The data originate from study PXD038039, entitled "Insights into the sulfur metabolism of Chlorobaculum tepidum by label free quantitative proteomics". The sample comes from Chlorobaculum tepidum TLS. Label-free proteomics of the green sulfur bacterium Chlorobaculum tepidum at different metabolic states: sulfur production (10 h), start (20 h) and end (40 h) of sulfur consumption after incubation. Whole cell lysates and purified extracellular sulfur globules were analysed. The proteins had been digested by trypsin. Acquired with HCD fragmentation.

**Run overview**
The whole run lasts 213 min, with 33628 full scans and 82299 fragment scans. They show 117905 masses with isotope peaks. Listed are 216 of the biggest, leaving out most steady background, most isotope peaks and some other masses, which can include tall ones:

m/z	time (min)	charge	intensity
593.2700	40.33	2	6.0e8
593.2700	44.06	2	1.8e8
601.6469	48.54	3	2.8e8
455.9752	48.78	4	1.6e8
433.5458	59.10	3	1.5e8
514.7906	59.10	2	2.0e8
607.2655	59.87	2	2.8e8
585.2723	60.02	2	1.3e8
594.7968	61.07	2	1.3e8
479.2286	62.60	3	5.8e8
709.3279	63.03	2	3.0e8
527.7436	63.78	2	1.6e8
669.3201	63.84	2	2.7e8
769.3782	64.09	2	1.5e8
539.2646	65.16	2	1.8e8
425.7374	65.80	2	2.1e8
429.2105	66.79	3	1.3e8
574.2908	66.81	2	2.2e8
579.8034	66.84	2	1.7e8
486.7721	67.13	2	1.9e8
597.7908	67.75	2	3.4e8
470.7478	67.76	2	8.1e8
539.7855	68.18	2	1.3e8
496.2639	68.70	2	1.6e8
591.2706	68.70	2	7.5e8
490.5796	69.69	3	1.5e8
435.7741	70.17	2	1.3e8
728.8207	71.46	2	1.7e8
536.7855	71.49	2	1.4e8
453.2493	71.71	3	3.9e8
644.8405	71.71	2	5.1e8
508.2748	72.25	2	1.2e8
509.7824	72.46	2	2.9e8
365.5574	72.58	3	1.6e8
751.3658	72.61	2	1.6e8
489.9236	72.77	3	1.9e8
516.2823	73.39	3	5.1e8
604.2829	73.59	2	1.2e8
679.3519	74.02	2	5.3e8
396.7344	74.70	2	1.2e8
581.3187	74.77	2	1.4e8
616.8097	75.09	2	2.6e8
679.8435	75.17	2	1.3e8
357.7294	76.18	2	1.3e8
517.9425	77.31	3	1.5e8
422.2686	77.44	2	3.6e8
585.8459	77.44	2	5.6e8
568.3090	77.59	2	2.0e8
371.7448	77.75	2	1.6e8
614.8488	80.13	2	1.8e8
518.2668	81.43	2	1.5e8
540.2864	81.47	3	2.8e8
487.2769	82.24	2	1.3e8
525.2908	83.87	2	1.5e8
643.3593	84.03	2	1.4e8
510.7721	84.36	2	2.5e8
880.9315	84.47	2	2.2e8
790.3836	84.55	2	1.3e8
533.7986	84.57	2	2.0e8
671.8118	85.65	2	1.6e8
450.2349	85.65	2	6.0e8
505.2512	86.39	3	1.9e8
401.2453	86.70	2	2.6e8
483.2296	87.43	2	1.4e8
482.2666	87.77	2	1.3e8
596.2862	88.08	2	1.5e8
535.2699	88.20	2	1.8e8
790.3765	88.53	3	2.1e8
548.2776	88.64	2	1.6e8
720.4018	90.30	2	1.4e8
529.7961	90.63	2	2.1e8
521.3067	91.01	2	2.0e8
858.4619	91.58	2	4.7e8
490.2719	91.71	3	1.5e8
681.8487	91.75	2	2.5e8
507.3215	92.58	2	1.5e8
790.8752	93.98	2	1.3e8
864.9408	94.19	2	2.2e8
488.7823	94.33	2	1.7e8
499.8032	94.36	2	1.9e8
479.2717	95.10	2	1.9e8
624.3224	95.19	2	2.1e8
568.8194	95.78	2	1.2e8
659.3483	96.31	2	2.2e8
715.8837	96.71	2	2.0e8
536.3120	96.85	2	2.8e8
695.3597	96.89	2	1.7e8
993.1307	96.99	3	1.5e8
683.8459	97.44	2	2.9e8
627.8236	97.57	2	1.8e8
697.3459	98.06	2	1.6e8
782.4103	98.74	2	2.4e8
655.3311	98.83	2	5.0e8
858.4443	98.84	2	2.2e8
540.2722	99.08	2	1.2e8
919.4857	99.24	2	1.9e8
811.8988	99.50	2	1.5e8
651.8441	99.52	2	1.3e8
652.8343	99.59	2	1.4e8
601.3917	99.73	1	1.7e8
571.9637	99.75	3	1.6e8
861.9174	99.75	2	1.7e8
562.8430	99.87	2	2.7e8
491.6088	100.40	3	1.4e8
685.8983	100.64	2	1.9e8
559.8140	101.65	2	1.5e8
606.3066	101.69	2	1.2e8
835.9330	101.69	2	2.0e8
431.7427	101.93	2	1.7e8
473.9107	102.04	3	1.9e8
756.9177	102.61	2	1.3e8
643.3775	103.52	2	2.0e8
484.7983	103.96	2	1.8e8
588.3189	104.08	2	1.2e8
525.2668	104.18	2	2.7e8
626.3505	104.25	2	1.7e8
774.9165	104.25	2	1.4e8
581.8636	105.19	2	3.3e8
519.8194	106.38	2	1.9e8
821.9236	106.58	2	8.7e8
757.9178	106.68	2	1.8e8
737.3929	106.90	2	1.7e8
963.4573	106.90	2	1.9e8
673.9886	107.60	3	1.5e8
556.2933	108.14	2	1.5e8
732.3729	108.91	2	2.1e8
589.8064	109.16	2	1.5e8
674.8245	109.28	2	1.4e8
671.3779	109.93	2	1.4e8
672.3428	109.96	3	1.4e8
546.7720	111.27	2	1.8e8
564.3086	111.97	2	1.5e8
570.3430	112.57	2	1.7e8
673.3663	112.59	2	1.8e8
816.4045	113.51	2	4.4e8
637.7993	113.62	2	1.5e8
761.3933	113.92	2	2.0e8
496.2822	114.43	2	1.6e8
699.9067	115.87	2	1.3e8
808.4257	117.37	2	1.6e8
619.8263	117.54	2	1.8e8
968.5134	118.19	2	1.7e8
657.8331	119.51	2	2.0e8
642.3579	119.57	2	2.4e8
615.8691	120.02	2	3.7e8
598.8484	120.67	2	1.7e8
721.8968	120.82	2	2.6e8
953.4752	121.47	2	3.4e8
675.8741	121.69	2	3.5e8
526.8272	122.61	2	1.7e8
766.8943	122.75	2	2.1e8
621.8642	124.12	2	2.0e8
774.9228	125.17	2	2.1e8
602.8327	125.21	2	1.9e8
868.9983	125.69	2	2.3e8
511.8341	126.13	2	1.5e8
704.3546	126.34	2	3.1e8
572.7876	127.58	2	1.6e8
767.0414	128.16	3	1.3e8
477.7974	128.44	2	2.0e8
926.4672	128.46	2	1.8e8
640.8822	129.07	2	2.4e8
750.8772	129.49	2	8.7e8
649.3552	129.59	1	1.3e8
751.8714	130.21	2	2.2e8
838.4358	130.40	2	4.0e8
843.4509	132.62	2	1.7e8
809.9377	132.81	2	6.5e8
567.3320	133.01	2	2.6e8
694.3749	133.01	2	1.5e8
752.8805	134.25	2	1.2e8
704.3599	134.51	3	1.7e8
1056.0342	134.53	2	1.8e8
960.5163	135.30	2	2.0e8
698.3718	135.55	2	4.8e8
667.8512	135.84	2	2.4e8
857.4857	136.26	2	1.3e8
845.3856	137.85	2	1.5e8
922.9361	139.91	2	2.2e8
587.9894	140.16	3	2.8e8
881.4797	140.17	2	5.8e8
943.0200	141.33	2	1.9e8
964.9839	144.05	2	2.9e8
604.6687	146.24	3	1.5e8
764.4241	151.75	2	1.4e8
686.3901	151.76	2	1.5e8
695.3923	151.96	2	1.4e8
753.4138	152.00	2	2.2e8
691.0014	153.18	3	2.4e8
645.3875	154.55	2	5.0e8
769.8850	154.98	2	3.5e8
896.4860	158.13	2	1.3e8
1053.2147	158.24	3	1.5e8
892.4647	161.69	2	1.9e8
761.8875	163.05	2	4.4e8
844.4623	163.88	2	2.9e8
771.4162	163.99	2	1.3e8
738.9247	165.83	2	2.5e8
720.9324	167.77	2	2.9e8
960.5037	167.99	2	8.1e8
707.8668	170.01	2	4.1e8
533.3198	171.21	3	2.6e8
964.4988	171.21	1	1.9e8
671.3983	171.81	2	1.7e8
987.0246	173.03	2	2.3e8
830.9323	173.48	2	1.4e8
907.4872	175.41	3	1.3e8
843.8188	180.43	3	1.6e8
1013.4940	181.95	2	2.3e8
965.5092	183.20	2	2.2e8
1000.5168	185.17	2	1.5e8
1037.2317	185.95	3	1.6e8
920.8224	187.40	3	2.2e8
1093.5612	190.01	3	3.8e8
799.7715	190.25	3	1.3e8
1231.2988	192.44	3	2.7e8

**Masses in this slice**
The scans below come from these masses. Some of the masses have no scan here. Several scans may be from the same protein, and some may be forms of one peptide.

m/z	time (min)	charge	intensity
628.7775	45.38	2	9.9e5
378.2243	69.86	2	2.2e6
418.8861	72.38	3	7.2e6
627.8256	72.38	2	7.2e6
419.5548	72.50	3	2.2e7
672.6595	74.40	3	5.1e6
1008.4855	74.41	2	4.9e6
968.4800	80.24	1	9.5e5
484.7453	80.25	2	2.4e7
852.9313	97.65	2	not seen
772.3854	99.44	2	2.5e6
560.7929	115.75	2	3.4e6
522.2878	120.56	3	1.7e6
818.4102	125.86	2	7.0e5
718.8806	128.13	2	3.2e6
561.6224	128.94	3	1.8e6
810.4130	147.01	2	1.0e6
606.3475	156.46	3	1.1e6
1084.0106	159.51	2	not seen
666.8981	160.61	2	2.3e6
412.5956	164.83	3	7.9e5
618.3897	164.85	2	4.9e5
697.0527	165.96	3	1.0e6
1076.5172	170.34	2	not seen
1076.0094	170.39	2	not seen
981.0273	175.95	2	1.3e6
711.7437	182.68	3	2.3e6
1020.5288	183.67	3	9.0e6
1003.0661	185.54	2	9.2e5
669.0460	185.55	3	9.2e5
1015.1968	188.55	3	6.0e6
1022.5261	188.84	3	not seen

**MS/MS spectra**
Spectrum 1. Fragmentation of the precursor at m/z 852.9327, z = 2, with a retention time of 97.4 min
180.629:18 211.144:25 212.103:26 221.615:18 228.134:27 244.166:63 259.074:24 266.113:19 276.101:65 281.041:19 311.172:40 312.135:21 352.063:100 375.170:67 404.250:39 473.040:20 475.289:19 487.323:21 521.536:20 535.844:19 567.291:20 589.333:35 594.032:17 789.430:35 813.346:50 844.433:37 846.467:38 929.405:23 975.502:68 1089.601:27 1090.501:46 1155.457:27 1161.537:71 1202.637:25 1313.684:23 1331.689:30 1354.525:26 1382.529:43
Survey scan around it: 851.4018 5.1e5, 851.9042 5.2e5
Peaks accounted for:
404.25: y4
475.29: y5 +A
589.33: y6 +N
846.47: y9 +GSL
975.50: y10 +E
1202.64: y12 +NI
276.10: b2 +M(+15.99)Q
375.17: b3 +V
212.10: b2-CH4SO
259.07: b2-NH3
311.17: b3-CH4SO
Matches:
1. M(+15.99)QVQNIEGSLNASGLK | 99%
Protein: 6,7-dimethyl-8-ribityllumazine synthase (ribH, Q8KAW4)

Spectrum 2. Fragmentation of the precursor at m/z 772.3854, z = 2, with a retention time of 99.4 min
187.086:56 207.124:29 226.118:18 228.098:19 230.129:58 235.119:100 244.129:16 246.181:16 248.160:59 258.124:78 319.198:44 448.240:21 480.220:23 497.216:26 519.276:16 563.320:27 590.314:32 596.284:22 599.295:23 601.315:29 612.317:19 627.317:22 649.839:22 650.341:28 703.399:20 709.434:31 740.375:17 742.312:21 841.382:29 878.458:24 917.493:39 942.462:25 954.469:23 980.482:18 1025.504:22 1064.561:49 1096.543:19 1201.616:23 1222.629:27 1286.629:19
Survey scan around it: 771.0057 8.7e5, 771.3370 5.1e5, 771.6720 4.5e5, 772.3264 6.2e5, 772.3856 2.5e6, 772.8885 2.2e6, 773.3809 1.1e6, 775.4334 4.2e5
Peaks accounted for:
248.16: y2 +TK
319.20: y3 +A
448.24: y4 +E
519.28: y5 +A
590.31: y6 +A
703.40: y7 +I
917.49: y9 +DV
1064.56: y10 +F
1201.62: y11 +H
601.32: y11^2+
649.84: y12^2+ +P
480.22: b5
742.31: b7 +FD
841.38: b8 +V
954.47: b9 +I
1025.50: b10 +A
1096.54: b11 +A
228.10: b3-H2O
207.12: internal-PH-CO
235.12: internal-PH
497.22: internal-PHFD
596.28: internal-PHFDV
650.34: y12^2+ isotope
Matches:
1. GSTPHFDVIAAEATK | 90%
Protein: 6,7-dimethyl-8-ribityllumazine synthase (ribH, Q8KAW4)

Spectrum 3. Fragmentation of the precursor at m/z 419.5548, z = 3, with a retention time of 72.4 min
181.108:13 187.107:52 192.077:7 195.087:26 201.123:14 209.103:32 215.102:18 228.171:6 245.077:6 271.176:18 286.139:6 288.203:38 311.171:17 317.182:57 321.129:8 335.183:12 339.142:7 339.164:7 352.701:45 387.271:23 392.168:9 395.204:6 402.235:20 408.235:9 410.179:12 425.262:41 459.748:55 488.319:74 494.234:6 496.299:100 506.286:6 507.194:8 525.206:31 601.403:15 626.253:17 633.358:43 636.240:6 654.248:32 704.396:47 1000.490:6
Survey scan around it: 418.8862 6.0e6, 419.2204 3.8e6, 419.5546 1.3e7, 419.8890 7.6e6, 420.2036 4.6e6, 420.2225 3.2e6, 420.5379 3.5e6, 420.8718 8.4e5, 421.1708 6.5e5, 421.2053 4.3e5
Peaks accounted for:
288.20: y2 +IR
387.27: y3 +V
488.32: y4 +T
601.40: y5 +I
335.18: y9^3+
195.09: b2 +HG
339.14: b4 +GS
410.18: b5 +A
525.21: b6 +D
654.25: b7 +E
271.18: y2-NH3
321.13: b4-H2O
392.17: b5-H2O
507.19: b6-H2O
636.24: b7-H2O
626.25: a7
Matches:
1. HGGSADEITVIR selected as M+2 | 99%
Protein: 6,7-dimethyl-8-ribityllumazine synthase (ribH, Q8KAW4)

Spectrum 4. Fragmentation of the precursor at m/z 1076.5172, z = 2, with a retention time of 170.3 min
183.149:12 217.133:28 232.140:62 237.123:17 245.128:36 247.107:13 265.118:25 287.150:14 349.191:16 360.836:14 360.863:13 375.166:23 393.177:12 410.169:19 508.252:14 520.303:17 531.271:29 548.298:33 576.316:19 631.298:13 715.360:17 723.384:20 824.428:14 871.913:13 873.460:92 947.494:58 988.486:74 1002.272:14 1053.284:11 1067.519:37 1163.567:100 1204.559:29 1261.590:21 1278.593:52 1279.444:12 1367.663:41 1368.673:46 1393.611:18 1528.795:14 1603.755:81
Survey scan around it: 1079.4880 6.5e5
Peaks accounted for:
349.19: y3 +AMK
576.32: y6 +GGL
723.38: y7 +F
824.43: y8 +T
1367.66: y13
393.18: b4
1067.52: b10
375.17: b4-H2O
1368.67: y13 isotope
Matches:
1. AGYTYLDPVSEMTFGGLAMK selected as M+1 | 90%
Protein: Outer membrane protein, putative (CT0107, Q8KG61)

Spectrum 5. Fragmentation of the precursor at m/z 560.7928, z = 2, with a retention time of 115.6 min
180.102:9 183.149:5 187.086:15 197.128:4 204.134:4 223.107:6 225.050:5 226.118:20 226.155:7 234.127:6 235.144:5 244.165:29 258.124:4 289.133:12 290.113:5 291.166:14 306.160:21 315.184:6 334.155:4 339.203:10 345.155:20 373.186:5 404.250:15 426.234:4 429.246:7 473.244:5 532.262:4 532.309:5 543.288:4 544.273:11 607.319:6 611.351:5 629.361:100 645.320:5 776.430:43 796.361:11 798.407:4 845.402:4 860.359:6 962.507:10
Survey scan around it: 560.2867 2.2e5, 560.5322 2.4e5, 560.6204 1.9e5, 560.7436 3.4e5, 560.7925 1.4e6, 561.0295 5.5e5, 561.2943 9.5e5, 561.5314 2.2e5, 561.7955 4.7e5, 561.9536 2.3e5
Peaks accounted for:
204.13: y2 +GK
291.17: y3 +S
404.25: y4 +I
532.31: y5 +Q
629.36: y6 +P
315.18: y6^2+
776.43: y7 +F
962.51: y8 +W
345.16: b3 +SAW
611.35: y6-H2O
473.24: y8-NH3^2+
226.12: internal-PQ
258.12: internal-AW
306.16: internal-WF-CO
334.16: internal-WF
339.20: internal-PQI
373.19: internal-FPQ
426.23: internal-PQIS
Matches:
1. SAWFPQISGK | 99%
Protein: Outer membrane protein, putative (CT0107, Q8KG61)

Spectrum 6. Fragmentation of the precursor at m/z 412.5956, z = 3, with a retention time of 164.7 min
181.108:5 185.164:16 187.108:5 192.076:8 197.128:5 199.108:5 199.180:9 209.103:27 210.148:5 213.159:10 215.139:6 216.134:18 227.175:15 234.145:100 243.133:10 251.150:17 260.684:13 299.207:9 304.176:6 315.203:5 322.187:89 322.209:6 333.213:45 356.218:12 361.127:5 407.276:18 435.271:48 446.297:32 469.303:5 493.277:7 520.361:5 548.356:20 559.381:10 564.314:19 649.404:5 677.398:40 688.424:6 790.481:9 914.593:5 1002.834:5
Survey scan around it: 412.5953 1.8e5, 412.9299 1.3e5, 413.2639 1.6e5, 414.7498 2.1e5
Peaks accounted for:
234.15: y2 +SK
333.21: y3 +V
446.30: y4 +L
559.38: y5 +I
688.42: y6 +E
914.59: y8 +LI
322.19: b3 +IAH
435.27: b4 +L
548.36: b5 +I
677.40: b6 +E
790.48: b7 +I
216.13: y2-H2O
315.20: y3-H2O
215.14: y4-NH3^2+
304.18: b3-H2O
407.28: a4
520.36: a5
649.40: a6
181.11: internal-AH-CO
185.16: internal-LV-CO
187.11: internal-VS
199.18: internal-LI-CO
209.10: internal-AH
213.16: internal-LV
227.18: internal-LI
243.13: internal-IE
251.15: internal-HL
356.22: internal-LIE
469.30: internal-LIEI
493.28: internal-HLIE
Matches:
1. IAHLIEILVSK | 99%
Protein: Putative ABC transporter ATP-binding protein CT0391 (CT0391, Q8KFD6)

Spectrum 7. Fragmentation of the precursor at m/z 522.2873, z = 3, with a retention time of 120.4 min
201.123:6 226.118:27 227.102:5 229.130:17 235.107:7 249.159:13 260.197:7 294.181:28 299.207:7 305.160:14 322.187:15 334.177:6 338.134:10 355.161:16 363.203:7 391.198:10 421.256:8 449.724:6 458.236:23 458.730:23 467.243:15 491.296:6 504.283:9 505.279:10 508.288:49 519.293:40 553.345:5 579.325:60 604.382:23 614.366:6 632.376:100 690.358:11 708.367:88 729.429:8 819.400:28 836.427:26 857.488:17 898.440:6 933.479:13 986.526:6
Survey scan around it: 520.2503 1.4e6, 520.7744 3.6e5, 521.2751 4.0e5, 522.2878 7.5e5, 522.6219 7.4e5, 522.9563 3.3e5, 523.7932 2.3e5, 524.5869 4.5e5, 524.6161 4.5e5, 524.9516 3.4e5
Peaks accounted for:
322.19: y2 +FR
421.26: y3 +V
508.29: y4 +S
579.33: y5 +A
708.37: y6 +E
836.43: y7 +Q
933.48: y8 +P
467.24: y8^2+
299.21: b3 +KGI
519.29: b5 +GY
632.38: b6 +L
729.43: b7 +P
857.49: b8 +Q
986.53: b9 +E
305.16: y2-NH3
819.40: y7-NH3
458.24: y8-H2O^2+
458.73: y8-NH3^2+
614.37: b6-H2O
491.30: a5
604.38: a6
226.12: internal-PQ
334.18: internal-IGY
355.16: internal-PQE
391.20: internal-GIGY
Matches:
1. KGIGYLPQEASVFR | 99%
Protein: ABC transporter, ATP-binding protein (CT1901, Q8KB88)

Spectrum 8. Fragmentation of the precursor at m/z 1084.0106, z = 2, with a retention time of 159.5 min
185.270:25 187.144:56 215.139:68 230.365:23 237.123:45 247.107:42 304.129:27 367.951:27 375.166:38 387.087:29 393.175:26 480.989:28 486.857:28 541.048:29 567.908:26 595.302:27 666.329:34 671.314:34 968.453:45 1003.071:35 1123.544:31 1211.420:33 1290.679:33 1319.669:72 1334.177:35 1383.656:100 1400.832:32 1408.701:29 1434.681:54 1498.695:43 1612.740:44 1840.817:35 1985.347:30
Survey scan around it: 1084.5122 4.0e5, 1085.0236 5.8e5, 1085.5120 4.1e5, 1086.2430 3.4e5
Peaks accounted for:
1383.66: y13
1498.70: y14 +D
393.18: b4
1123.54: y11-CH4SO
1319.67: y13-CH4SO
375.17: b4-H2O
Matches:
1. AGYTYLDPVSEM(+15.99)TFGGLAMK | 40%
2. AGYTYLDPVSEMTFGGLAM(+15.99)K | 20%
The fragments leave the site open.
Protein: Outer membrane protein, putative (CT0107, Q8KG61), if the peptide is right

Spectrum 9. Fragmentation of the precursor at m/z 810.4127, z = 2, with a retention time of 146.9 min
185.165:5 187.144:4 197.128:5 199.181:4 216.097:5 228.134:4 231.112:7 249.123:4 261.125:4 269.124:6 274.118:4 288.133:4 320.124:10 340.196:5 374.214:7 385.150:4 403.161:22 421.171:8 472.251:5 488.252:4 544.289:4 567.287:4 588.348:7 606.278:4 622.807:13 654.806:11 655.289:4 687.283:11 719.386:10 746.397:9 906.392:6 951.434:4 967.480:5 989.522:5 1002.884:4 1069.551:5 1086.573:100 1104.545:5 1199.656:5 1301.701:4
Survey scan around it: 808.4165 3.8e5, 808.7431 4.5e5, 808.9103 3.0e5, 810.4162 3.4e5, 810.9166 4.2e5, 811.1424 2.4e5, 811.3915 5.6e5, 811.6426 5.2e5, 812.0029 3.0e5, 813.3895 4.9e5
Peaks accounted for:
374.21: y4
588.35: y6 +TI
719.39: y7 +M
989.52: y10 +GNV
1086.57: y11 +P
1199.66: y12 +L
320.12: b3 +DGF
421.17: b4 +T
1069.55: y11-NH3
403.16: b4-H2O
231.11: internal-FT-H2O
249.12: internal-FT
269.12: internal-PGN
Matches:
1. DGFTLPGNVMTIGAAR | 90%
Protein: Putative ABC transporter ATP-binding protein CT0391 (CT0391, Q8KFD6)

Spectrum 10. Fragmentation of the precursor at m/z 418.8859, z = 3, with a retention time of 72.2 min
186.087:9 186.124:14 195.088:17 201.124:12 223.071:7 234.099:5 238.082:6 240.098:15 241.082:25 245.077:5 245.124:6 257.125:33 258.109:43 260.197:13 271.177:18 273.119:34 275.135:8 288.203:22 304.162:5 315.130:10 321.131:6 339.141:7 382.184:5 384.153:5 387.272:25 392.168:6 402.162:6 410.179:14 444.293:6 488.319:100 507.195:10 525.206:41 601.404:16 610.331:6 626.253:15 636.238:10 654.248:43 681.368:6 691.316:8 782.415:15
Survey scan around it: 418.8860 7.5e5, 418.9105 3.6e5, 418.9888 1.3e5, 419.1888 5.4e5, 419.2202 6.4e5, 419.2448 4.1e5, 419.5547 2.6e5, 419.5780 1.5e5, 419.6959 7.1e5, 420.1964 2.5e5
Peaks accounted for:
288.20: y2 +IR
387.27: y3 +V
488.32: y4 +T
601.40: y5 +I
195.09: b2 +HG
339.14: b4 +GS
410.18: b5 +A
525.21: b6 +D
654.25: b7 +E
271.18: y2-NH3
234.10: b3-H2O
321.13: b4-H2O
392.17: b5-H2O
507.20: b6-H2O
636.24: b7-H2O
382.18: a5
626.25: a7
201.12: internal-TV
245.08: internal-DE
273.12: internal-GGSA
Matches:
1. HGGSADEITVIR | 99%
Protein: 6,7-dimethyl-8-ribityllumazine synthase (ribH, Q8KAW4)

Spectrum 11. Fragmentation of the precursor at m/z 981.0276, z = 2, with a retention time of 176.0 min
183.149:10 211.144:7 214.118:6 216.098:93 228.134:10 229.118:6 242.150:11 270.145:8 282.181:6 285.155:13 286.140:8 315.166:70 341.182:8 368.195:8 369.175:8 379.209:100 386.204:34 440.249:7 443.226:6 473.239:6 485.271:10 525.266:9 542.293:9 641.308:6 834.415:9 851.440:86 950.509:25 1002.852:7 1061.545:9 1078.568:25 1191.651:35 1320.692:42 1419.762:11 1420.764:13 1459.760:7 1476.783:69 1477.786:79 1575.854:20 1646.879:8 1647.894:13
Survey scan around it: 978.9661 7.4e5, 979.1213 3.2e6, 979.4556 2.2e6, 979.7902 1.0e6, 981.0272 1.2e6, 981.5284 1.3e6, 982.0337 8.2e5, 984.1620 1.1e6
Peaks accounted for:
379.21: y3 +GFR
641.31: y5 +FD
851.44: y7 +PI
950.51: y8 +V
1078.57: y9 +Q
1191.65: y10 +L
1320.69: y11 +E
1419.76: y12 +V
1476.78: y13 +G
1575.85: y14 +V
1646.88: y15 +A
216.10: b2 +TN
315.17: b3 +V
386.20: b4 +A
485.27: b5 +V
542.29: b6 +G
834.42: y7-NH3
1061.55: y9-NH3
1459.76: y13-NH3
368.20: b4-H2O
369.18: b4-NH3
525.27: b6-NH3
183.15: internal-PI-CO
211.14: internal-PI
214.12: internal-NV
228.13: internal-QV
229.12: internal-VE
242.15: internal-LQ
285.16: internal-NVA
286.14: internal-GVE
473.24: internal-PIFD
1420.76: y12 isotope
1477.79: y13 isotope
1647.89: y15 isotope
Matches:
1. TNVAVGVELQVPIFDGFR | 99%
Protein: Outer membrane protein, putative (CT0107, Q8KG61)

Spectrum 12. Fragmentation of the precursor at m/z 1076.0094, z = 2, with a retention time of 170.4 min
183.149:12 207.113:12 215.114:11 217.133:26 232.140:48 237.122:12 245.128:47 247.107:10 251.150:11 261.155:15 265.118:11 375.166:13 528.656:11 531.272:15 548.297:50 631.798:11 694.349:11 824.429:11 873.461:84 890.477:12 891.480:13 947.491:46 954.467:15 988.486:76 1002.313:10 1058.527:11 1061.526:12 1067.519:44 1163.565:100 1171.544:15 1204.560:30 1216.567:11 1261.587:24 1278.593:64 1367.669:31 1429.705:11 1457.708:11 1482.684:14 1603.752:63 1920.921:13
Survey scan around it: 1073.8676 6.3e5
Peaks accounted for:
824.43: y8
1171.54: y11 +SEM
1367.67: y13 +PV
1482.68: y14 +D
1067.52: b10
375.17: b4-H2O
Matches:
1. AGYTYLDPVSEMTFGGLAMK | 90%
Protein: Outer membrane protein, putative (CT0107, Q8KG61)

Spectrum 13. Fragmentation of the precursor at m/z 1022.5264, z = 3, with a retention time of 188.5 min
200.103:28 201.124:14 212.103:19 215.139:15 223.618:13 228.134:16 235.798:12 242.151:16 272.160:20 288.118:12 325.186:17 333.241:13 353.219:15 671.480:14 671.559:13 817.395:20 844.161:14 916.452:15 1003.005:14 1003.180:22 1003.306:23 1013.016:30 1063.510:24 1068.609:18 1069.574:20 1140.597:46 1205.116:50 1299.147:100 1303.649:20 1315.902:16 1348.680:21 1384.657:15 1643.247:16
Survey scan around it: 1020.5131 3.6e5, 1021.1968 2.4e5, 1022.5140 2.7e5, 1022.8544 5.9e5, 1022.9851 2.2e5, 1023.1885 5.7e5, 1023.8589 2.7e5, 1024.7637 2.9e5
Peaks accounted for: no assignments
Matches: no confident match

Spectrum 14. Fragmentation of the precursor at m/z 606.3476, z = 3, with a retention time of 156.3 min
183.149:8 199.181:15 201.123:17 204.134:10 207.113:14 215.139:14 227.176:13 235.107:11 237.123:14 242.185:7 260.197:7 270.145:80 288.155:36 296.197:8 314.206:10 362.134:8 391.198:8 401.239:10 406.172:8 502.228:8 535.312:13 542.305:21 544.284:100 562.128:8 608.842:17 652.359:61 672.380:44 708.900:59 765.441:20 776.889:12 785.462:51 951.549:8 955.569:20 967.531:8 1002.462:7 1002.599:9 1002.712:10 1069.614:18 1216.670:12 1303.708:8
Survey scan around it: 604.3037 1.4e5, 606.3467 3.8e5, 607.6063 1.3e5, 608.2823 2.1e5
Peaks accounted for:
544.28: y5
672.38: y6 +K
785.46: y7 +L
955.57: y9 +GI
1069.61: y10 +N
535.31: y10^2+
1216.67: y11 +F
608.84: y11^2+
1303.71: y12 +S
652.36: y12^2+
708.90: y13^2+ +L
765.44: y14^2+ +L
288.16: b3 +SSL
401.24: b4 +L
270.15: b3-H2O
199.18: internal-LL-CO
201.12: internal-SL
207.11: internal-SF-CO
227.18: internal-LL
235.11: internal-SF
242.19: internal-LK
296.20: internal-SLL-H2O
314.21: internal-SLL
406.17: internal-SFNG
Matches:
1. SSLLLSFNGILKPQSGR | 99%
Protein: Putative ABC transporter ATP-binding protein CT0391 (CT0391, Q8KFD6)

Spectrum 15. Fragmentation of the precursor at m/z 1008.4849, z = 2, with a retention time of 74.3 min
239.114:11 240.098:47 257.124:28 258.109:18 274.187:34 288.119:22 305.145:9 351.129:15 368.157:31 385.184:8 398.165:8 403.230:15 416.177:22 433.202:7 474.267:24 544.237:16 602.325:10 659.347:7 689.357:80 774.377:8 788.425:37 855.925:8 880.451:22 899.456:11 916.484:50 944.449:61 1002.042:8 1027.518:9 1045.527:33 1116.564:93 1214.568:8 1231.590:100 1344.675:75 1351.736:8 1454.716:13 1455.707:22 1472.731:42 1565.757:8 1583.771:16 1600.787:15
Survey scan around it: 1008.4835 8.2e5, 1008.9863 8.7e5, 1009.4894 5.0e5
Peaks accounted for:
274.19: y2 +VR
403.23: y3 +E
474.27: y4 +A
602.33: y5 +Q
689.36: y6 +S
788.43: y7 +V
916.48: y8 +Q
1045.53: y9 +E
1116.56: y10 +A
1231.59: y11 +D
1344.68: y12 +L
1472.73: y13 +Q
1600.79: y14 +Q
288.12: b3 +SAE
416.18: b4 +Q
544.24: b5 +Q
899.46: y8-NH3
1027.52: y9-H2O
1214.57: y11-NH3
1454.72: y13-H2O
1455.71: y13-NH3
1583.77: y14-NH3
855.93: y15-H2O^2+
398.17: b4-H2O
240.10: internal-EQ-H2O
257.12: internal-QQ
258.11: internal-EQ
385.18: internal-QQQ
Matches:
1. SAEQQQLDAEQVSQAEVR | 99%
Protein: Outer membrane protein, putative (CT0107, Q8KG61)

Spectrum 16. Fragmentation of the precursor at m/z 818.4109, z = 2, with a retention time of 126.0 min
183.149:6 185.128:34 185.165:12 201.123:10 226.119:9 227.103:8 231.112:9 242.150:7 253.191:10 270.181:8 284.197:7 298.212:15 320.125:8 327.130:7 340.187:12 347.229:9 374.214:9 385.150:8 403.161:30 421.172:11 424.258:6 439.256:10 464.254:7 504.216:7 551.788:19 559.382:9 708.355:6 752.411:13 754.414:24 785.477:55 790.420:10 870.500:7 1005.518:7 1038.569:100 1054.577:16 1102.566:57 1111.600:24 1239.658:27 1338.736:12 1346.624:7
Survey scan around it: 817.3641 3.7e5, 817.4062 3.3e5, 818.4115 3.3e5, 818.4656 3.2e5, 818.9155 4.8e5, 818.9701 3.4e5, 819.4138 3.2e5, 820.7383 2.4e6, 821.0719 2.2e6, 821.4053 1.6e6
Against scan 9, the neutral mass is about 16.00 Da heavier. Shared peaks include that scan's b3, b4 and y4. Moved by the same mass: scan 9's y10 to 1005.52, y11 to 1102.57.
Peaks accounted for:
374.21: y4
1005.52: y10
1102.57: y11 +P
551.79: y11^2+
320.13: b3 +DGF
421.17: b4 +T
1038.57: y11-CH4SO
403.16: b4-H2O
242.15: internal-IGA
Matches:
1. DGFTLPGNVM(+15.99)TIGAAR | 90%
Protein: Putative ABC transporter ATP-binding protein CT0391 (CT0391, Q8KFD6)
Apparently also in the isolation window: IAIVGAGPGDPELVTVK, 2+, precursor 818.47. Ions: b2 185.13, b3 298.21, y3 347.23, y5 559.38, y7 785.48, y10 1054.58, y11 1111.60, y13 1239.66, y14 1338.74

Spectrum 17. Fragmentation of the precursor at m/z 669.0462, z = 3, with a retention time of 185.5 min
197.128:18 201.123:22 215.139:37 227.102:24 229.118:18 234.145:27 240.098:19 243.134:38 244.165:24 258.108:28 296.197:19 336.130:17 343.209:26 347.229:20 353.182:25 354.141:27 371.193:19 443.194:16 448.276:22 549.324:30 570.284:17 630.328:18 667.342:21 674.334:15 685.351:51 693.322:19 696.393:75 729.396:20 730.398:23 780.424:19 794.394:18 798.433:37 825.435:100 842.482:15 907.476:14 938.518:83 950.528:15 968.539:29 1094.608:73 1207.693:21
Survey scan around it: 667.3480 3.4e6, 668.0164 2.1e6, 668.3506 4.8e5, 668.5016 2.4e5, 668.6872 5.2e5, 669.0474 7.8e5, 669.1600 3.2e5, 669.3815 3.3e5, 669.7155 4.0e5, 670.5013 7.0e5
Peaks accounted for:
234.15: y2 +SK
347.23: y3 +L
448.28: y4 +T
549.32: y5 +T
696.39: y6 +F
825.44: y7 +E
938.52: y8 +L
1094.61: y10 +GV
1207.69: y11 +L
215.14: b2 +LT
685.35: b6
798.43: b7 +I
968.54: b9 +LG
197.13: b2-H2O
296.20: b3-H2O
667.34: b6-H2O
780.42: b7-H2O
950.53: b9-H2O
201.12: internal-TV
229.12: internal-VE
240.10: internal-EQ-H2O
243.13: internal-LE
258.11: internal-EQ
Matches:
1. LTVEQNILGVLEFTTLSK | 99%
Protein: ABC transporter, ATP-binding protein (CT1901, Q8KB88)

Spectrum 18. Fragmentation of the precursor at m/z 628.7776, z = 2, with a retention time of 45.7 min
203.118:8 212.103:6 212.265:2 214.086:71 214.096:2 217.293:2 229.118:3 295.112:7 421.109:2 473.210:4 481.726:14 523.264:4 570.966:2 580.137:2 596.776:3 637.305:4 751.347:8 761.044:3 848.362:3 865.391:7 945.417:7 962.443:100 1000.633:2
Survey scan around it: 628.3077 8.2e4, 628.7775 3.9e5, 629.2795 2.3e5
Peaks accounted for:
523.26: y4
637.31: y5 +N
751.35: y6 +N
865.39: y7 +N
962.44: y8 +P
481.73: y8^2+
295.11: b2 +FM(+15.99)
848.36: y7-NH3
945.42: y8-NH3
473.21: y8-NH3^2+
596.78: parent-CH4SO^2+
212.10: internal-PN
Matches:
1. FM(+15.99)PNNNYNAR | 99%
Protein: Outer membrane protein, putative (CT0107, Q8KG61)

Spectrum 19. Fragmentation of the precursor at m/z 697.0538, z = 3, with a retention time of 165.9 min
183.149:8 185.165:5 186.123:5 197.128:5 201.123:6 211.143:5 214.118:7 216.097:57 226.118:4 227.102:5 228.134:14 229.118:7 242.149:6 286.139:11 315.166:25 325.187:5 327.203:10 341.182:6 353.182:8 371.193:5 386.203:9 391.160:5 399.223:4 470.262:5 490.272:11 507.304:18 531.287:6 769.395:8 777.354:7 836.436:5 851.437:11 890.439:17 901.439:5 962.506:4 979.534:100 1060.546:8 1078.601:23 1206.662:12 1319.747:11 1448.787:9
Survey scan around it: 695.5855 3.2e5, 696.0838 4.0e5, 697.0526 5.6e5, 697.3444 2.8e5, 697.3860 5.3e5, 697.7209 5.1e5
Compared with scan 11, this peptide measures about 128.10 Da heavier. Shared peaks include that scan's b2, b3 and b4. Moved by the same mass: that scan's y3 to 507.30 (y4 here), y5 to 769.40 (y6 here), y7 to 979.53 (y8 here), y8 to 1078.60 (y9 here), y9 to 1206.66 (y10 here).
Peaks accounted for:
507.30: y4
769.40: y6 +FD
979.53: y8 +PI
490.27: y8^2+
1078.60: y9 +V
1206.66: y10 +Q
1319.75: y11 +L
1448.79: y12 +E
216.10: b2 +TN
315.17: b3 +V
386.20: b4 +A
962.51: y8-NH3
531.29: y9-NH3^2+
183.15: internal-PI-CO
186.12: internal-NV-CO
197.13: internal-VP
201.12: internal-VE-CO
211.14: internal-PI
214.12: internal-NV
228.13: internal-QV
229.12: internal-VE
242.15: internal-LQ
286.14: internal-GVE
325.19: internal-QVP
327.20: internal-VAVG
353.18: internal-ELQ-H2O
371.19: internal-ELQ
399.22: internal-GVEL
470.26: internal-VELQ
Matches:
1. TNVAVGVELQVPIFDGFRK | 99%
Protein: Outer membrane protein, putative (CT0107, Q8KG61)
Apparently also in the isolation window: DAFGILMDQLDR, 2+, precursor 697.34. Ions: b4 391.16, y6 777.35, y7 890.44, y9 1060.55

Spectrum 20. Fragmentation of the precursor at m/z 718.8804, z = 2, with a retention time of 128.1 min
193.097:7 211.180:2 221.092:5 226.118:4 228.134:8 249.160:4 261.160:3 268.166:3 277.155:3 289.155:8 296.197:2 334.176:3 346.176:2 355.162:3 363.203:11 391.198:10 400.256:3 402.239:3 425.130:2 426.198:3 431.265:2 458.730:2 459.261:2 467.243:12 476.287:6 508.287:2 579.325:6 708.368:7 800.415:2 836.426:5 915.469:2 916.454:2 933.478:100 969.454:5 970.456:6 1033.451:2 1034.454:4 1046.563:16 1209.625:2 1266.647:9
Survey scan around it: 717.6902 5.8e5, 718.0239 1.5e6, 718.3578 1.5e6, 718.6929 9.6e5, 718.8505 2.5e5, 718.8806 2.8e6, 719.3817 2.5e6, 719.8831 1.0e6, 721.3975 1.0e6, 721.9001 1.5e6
Relative to scan 7, the neutral mass is about 128.09 Da lighter. Shared peaks include that scan's y4, y5, y6, y7, y8 and y8^2+. Shifted by that mass: that scan's b5 to 391.20 (b4 here).
Peaks accounted for:
508.29: y4
579.33: y5 +A
708.37: y6 +E
836.43: y7 +Q
933.48: y8 +P
467.24: y8^2+
1046.56: y9 +L
1209.63: y10 +Y
1266.65: y11 +G
228.13: b3 +GIG
391.20: b4 +Y
346.18: y6-NH3^2+
915.47: y8-H2O
916.45: y8-NH3
458.73: y8-NH3^2+
363.20: a4
193.10: internal-GY-CO
221.09: internal-GY
226.12: internal-PQ
249.16: internal-YL-CO
277.16: internal-YL
334.18: internal-IGY
355.16: internal-PQE
426.20: internal-PQEA
Matches:
1. GIGYLPQEASVFR | 99%
Protein: ABC transporter, ATP-binding protein (CT1901, Q8KB88)

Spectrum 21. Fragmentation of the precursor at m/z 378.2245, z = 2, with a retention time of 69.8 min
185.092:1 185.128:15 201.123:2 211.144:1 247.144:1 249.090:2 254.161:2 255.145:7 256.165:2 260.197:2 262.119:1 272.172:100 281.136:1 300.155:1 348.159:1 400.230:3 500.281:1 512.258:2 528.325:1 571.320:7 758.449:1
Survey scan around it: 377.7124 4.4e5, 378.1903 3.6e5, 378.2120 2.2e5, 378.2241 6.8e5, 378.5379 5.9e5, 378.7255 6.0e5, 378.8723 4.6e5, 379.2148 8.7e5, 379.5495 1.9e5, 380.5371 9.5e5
Peaks accounted for:
272.17: y2 +PR
500.28: y4 +LD
571.32: y5 +A
185.13: b2 +AL
256.17: b3 +A
254.16: y2-H2O
255.15: y2-NH3
300.16: internal-ALD
Matches:
1. ALALDPR | 98%
Protein: ABC transporter, ATP-binding protein (CT1901, Q8KB88)

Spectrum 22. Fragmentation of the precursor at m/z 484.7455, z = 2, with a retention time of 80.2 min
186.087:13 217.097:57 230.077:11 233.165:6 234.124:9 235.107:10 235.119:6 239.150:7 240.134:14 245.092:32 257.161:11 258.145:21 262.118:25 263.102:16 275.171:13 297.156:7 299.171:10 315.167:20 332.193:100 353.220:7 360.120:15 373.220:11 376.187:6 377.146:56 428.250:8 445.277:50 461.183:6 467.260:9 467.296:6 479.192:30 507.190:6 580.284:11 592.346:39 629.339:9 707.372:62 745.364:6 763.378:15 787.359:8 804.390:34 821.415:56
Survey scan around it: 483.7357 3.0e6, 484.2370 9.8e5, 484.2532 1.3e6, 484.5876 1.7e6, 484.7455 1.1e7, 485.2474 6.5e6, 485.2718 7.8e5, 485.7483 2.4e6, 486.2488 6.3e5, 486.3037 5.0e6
Peaks accounted for:
275.17: y2 +QK
332.19: y3 +G
445.28: y4 +I
592.35: y5 +F
707.37: y6 +D
821.42: y7 +N
262.12: b2 +FN
377.15: b3 +D
257.16: y2-H2O
258.15: y2-NH3
315.17: y3-NH3
428.25: y4-NH3
804.39: y7-NH3
245.09: b2-NH3
360.12: b3-NH3
507.19: b4-NH3
234.12: a2
186.09: internal-GQ
230.08: internal-ND
235.11: internal-DF-CO
263.10: internal-DF
299.17: internal-IGQ
376.19: internal-DFI
Matches:
1. FNDFIGQK | 99%
Protein: 6,7-dimethyl-8-ribityllumazine synthase (ribH, Q8KAW4)

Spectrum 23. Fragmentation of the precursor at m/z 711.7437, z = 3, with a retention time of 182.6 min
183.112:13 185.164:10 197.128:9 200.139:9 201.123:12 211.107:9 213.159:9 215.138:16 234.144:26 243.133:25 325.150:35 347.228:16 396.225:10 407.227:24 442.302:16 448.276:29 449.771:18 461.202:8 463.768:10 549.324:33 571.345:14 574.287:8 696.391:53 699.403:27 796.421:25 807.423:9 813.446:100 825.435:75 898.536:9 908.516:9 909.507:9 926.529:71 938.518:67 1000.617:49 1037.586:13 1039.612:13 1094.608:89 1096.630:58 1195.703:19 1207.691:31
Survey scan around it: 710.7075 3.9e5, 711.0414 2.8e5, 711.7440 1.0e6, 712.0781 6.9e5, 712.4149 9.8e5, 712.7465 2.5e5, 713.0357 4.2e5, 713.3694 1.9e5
Relative to scan 17, this peptide measures about 128.09 Da heavier. Recurring here: scan 17's y3, y4, y5, y6, y7, y8, y10 and y11. Moved by the same mass: that scan's b6 to 813.45 (b7 here), b7 to 926.53 (b8 here), b9 to 1096.63 (b10 here).
Peaks accounted for:
234.14: y2 +SK
347.23: y3 +L
448.28: y4 +T
549.32: y5 +T
696.39: y6 +F
825.44: y7 +E
938.52: y8 +L
1037.59: y9 +V
1094.61: y10 +G
1207.69: y11 +L
442.30: b4
571.35: b5 +E
699.40: b6 +Q
813.45: b7 +N
407.23: b7^2+
926.53: b8 +I
463.77: b8^2+
1039.61: b9 +L
1096.63: b10 +G
1195.70: b11 +V
807.42: y7-H2O
796.42: b7-NH3
908.52: b8-H2O
909.51: b8-NH3
898.54: a8
183.11: internal-TV-H2O
185.16: internal-VL-CO
197.13: internal-LT-H2O
201.12: internal-TV
213.16: internal-VL
215.14: internal-LT
243.13: internal-LE
Matches:
1. KLTVEQNILGVLEFTTLSK | 99%
Protein: ABC transporter, ATP-binding protein (CT1901, Q8KB88)

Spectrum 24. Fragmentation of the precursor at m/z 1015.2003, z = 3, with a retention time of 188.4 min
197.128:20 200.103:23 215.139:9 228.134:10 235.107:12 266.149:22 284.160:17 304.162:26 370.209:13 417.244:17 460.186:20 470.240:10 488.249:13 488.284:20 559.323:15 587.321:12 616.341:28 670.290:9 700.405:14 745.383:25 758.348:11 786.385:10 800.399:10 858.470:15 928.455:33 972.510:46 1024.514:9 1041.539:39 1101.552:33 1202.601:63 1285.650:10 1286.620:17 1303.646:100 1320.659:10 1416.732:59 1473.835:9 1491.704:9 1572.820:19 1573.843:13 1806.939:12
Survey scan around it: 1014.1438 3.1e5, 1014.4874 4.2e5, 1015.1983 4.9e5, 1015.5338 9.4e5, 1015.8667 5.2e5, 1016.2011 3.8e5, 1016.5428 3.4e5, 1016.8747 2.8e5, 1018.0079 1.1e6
Peaks accounted for:
304.16: y2 +ER
417.24: y3 +I
488.28: y4 +A
616.34: y5 +Q
745.38: y6 +E
858.47: y7 +L
972.51: y8 +N
1101.55: y9 +E
1202.60: y10 +T
1303.65: y11 +T
1416.73: y12 +L
1572.82: y14 +GV
370.21: b4
786.39: b8
928.46: b10 +AA
1041.54: b11 +I
1286.62: y11-NH3
1024.51: b11-NH3
197.13: internal-PV
200.10: internal-AQ
215.14: internal-LT
228.13: internal-QV
235.11: internal-SF
266.15: internal-PVS-H2O
284.16: internal-PVS
488.25: internal-PVSFG
587.32: internal-PVSFGV
Matches:
1. GIAQVGMEAAIPVSFGVLTTENLEQAIER | 99%
Protein: 6,7-dimethyl-8-ribityllumazine synthase (ribH, Q8KAW4)

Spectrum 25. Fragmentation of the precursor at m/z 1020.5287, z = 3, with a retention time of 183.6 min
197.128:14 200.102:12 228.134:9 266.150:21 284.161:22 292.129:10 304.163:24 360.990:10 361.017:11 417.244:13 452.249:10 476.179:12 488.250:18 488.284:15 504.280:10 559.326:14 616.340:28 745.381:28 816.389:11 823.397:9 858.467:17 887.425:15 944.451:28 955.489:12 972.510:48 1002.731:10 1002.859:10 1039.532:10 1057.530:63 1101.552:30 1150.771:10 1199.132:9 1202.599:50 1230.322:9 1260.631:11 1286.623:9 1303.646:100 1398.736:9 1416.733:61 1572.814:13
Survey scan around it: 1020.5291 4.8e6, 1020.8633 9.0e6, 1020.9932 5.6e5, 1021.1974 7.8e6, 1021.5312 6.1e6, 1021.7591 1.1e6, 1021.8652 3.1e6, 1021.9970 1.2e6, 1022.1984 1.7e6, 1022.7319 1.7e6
Relative to scan 24, this peptide measures about 15.99 Da heavier. Recurring here: that scan's y6, y7, y8, y9, y10, y11, y12 and y14. Moved by the same mass: that scan's b10 to 944.45, b11 to 1057.53.
Peaks accounted for:
304.16: y2 +ER
417.24: y3 +I
488.28: y4 +A
616.34: y5 +Q
745.38: y6 +E
858.47: y7 +L
972.51: y8 +N
1101.55: y9 +E
1202.60: y10 +T
1303.65: y11 +T
1416.73: y12 +L
1572.81: y14 +GV
944.45: b10
1057.53: b11 +I
955.49: y8-NH3
1286.62: y11-NH3
452.25: b5-NH3
1039.53: b11-H2O
197.13: internal-PV
200.10: internal-AQ
228.13: internal-QV
266.15: internal-PVS-H2O
284.16: internal-PVS
292.13: internal-SFG
488.25: internal-PVSFG
Matches:
1. GIAQVGM(+15.99)EAAIPVSFGVLTTENLEQAIER | 99%
Protein: 6,7-dimethyl-8-ribityllumazine synthase (ribH, Q8KAW4)

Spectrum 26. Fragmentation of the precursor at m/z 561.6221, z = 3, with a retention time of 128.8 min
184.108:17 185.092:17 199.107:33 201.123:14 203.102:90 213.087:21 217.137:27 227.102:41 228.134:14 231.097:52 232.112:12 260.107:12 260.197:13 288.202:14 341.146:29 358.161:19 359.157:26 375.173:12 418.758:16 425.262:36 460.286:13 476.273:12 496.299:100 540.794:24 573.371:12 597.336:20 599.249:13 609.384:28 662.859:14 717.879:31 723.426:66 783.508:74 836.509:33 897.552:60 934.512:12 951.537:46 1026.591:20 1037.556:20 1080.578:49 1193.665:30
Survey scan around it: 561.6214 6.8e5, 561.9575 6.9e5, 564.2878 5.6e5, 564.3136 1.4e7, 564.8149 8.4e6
Peaks accounted for:
288.20: y2 +IR
425.26: y3 +H
496.30: y4 +A
609.38: y5 +I
723.43: y6 +N
836.51: y7 +L
418.76: y7^2+
951.54: y8 +D
476.27: y8^2+
1080.58: y9 +E
540.79: y9^2+
1193.67: y10 +L
597.34: y10^2+
662.86: y11^2+ +M
231.10: b2 +TE
359.16: b3 +Q
934.51: y8-NH3
717.88: y12-H2O^2+
213.09: b2-H2O
341.15: b3-H2O
203.10: a2
228.13: internal-LN
232.11: internal-QM-CO
260.11: internal-QM
358.16: internal-LED
Matches:
1. TEQMLEDLNIAHIR | 99%
Protein: ABC transporter, ATP-binding protein (CT1901, Q8KB88)

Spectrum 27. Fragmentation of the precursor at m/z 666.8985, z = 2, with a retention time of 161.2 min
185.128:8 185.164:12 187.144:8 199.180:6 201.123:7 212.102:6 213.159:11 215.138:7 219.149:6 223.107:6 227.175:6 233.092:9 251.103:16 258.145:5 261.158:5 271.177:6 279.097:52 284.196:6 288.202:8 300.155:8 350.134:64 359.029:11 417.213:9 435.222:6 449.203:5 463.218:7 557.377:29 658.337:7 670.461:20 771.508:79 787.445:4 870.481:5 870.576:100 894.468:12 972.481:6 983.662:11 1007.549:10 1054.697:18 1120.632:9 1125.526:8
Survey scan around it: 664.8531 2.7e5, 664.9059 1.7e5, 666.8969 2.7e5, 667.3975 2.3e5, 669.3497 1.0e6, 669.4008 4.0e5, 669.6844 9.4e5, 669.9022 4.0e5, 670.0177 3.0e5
Peaks accounted for:
288.20: y2 +IR
557.38: y5 +GVI
670.46: y6 +L
771.51: y7 +T
870.58: y8 +V
983.66: y9 +I
1054.70: y10 +A
279.10: b2 +YD
350.13: b3 +A
463.22: b4 +I
271.18: y2-NH3
251.10: a2
435.22: a4
185.13: internal-AI
185.16: internal-IV-CO
187.14: internal-TL-CO
199.18: internal-II-CO
201.12: internal-VT
213.16: internal-IV
215.14: internal-TL
227.18: internal-II
284.20: internal-AIV
300.16: internal-DAI
Matches:
1. YDAIVTLGVIIR | 99%
Protein: 6,7-dimethyl-8-ribityllumazine synthase (ribH, Q8KAW4)

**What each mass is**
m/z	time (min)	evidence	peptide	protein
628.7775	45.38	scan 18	FM(+15.99)PNNNYNAR	Outer membrane protein, putative (Q8KG61)
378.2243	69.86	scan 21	ALALDPR	ABC transporter, ATP-binding protein (Q8KB88)
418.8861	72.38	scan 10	HGGSADEITVIR	ribH
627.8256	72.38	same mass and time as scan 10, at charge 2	HGGSADEITVIR	ribH
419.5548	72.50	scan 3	HGGSADEITVIR selected as M+2	ribH
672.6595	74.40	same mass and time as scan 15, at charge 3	SAEQQQLDAEQVSQAEVR	Outer membrane protein, putative (Q8KG61)
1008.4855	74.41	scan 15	SAEQQQLDAEQVSQAEVR	Outer membrane protein, putative (Q8KG61)
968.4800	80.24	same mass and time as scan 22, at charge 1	FNDFIGQK	ribH
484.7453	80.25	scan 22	FNDFIGQK	ribH
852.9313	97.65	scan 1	M(+15.99)QVQNIEGSLNASGLK	ribH
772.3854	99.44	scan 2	GSTPHFDVIAAEATK	ribH
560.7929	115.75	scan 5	SAWFPQISGK	Outer membrane protein, putative (Q8KG61)
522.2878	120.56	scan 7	KGIGYLPQEASVFR	ABC transporter, ATP-binding protein (Q8KB88)
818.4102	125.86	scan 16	DGFTLPGNVM(+15.99)TIGAAR	CT0391
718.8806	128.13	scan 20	GIGYLPQEASVFR	ABC transporter, ATP-binding protein (Q8KB88)
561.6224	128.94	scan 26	TEQMLEDLNIAHIR	ABC transporter, ATP-binding protein (Q8KB88)
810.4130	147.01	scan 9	DGFTLPGNVMTIGAAR	CT0391
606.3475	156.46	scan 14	SSLLLSFNGILKPQSGR	CT0391
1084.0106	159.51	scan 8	AGYTYLDPVSEM(+15.99)TFGGLAMK (only a guess)	Outer membrane protein, putative (Q8KG61), if the peptide is right
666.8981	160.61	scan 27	YDAIVTLGVIIR	ribH
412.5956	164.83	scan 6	IAHLIEILVSK	CT0391
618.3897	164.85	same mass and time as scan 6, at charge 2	IAHLIEILVSK	CT0391
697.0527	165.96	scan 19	TNVAVGVELQVPIFDGFRK	Outer membrane protein, putative (Q8KG61)
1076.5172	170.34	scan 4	AGYTYLDPVSEMTFGGLAMK selected as M+1	Outer membrane protein, putative (Q8KG61)
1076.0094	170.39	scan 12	AGYTYLDPVSEMTFGGLAMK	Outer membrane protein, putative (Q8KG61)
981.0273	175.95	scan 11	TNVAVGVELQVPIFDGFR	Outer membrane protein, putative (Q8KG61)
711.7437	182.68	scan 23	KLTVEQNILGVLEFTTLSK	ABC transporter, ATP-binding protein (Q8KB88)
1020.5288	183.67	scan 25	GIAQVGM(+15.99)EAAIPVSFGVLTTENLEQAIER	ribH
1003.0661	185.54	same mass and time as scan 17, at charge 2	LTVEQNILGVLEFTTLSK	ABC transporter, ATP-binding protein (Q8KB88)
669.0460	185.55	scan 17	LTVEQNILGVLEFTTLSK	ABC transporter, ATP-binding protein (Q8KB88)
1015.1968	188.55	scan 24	GIAQVGMEAAIPVSFGVLTTENLEQAIER	ribH
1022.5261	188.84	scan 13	unassigned	-

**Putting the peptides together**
- Scans 1, 2, 3, 10, 22, 24, 25 and 27: 6 peptides of 6,7-dimethyl-8-ribityllumazine synthase (ribH, Q8KAW4). These scans cover residues 1-16, 24-31, 43-54 and 74-129 of its 155 residues.
- Scans 4, 5, 11, 12, 15, 18 and 19: 6 peptides of Outer membrane protein, putative (CT0107, Q8KG61). These scans cover residues 57-96, 298-316 and 329-346 of its 428 residues. Scan 8 may belong here too.
- Scans 6, 9, 14 and 16: 3 peptides of Putative ABC transporter ATP-binding protein CT0391 (CT0391, Q8KFD6). These scans cover residues 47-63 and 247-273 of its 289 residues.
- Scans 7, 17, 20, 21, 23 and 26: 6 peptides of ABC transporter, ATP-binding protein (CT1901, Q8KB88). These scans cover residues 82-114, 121-134 and 154-160 of its 247 residues.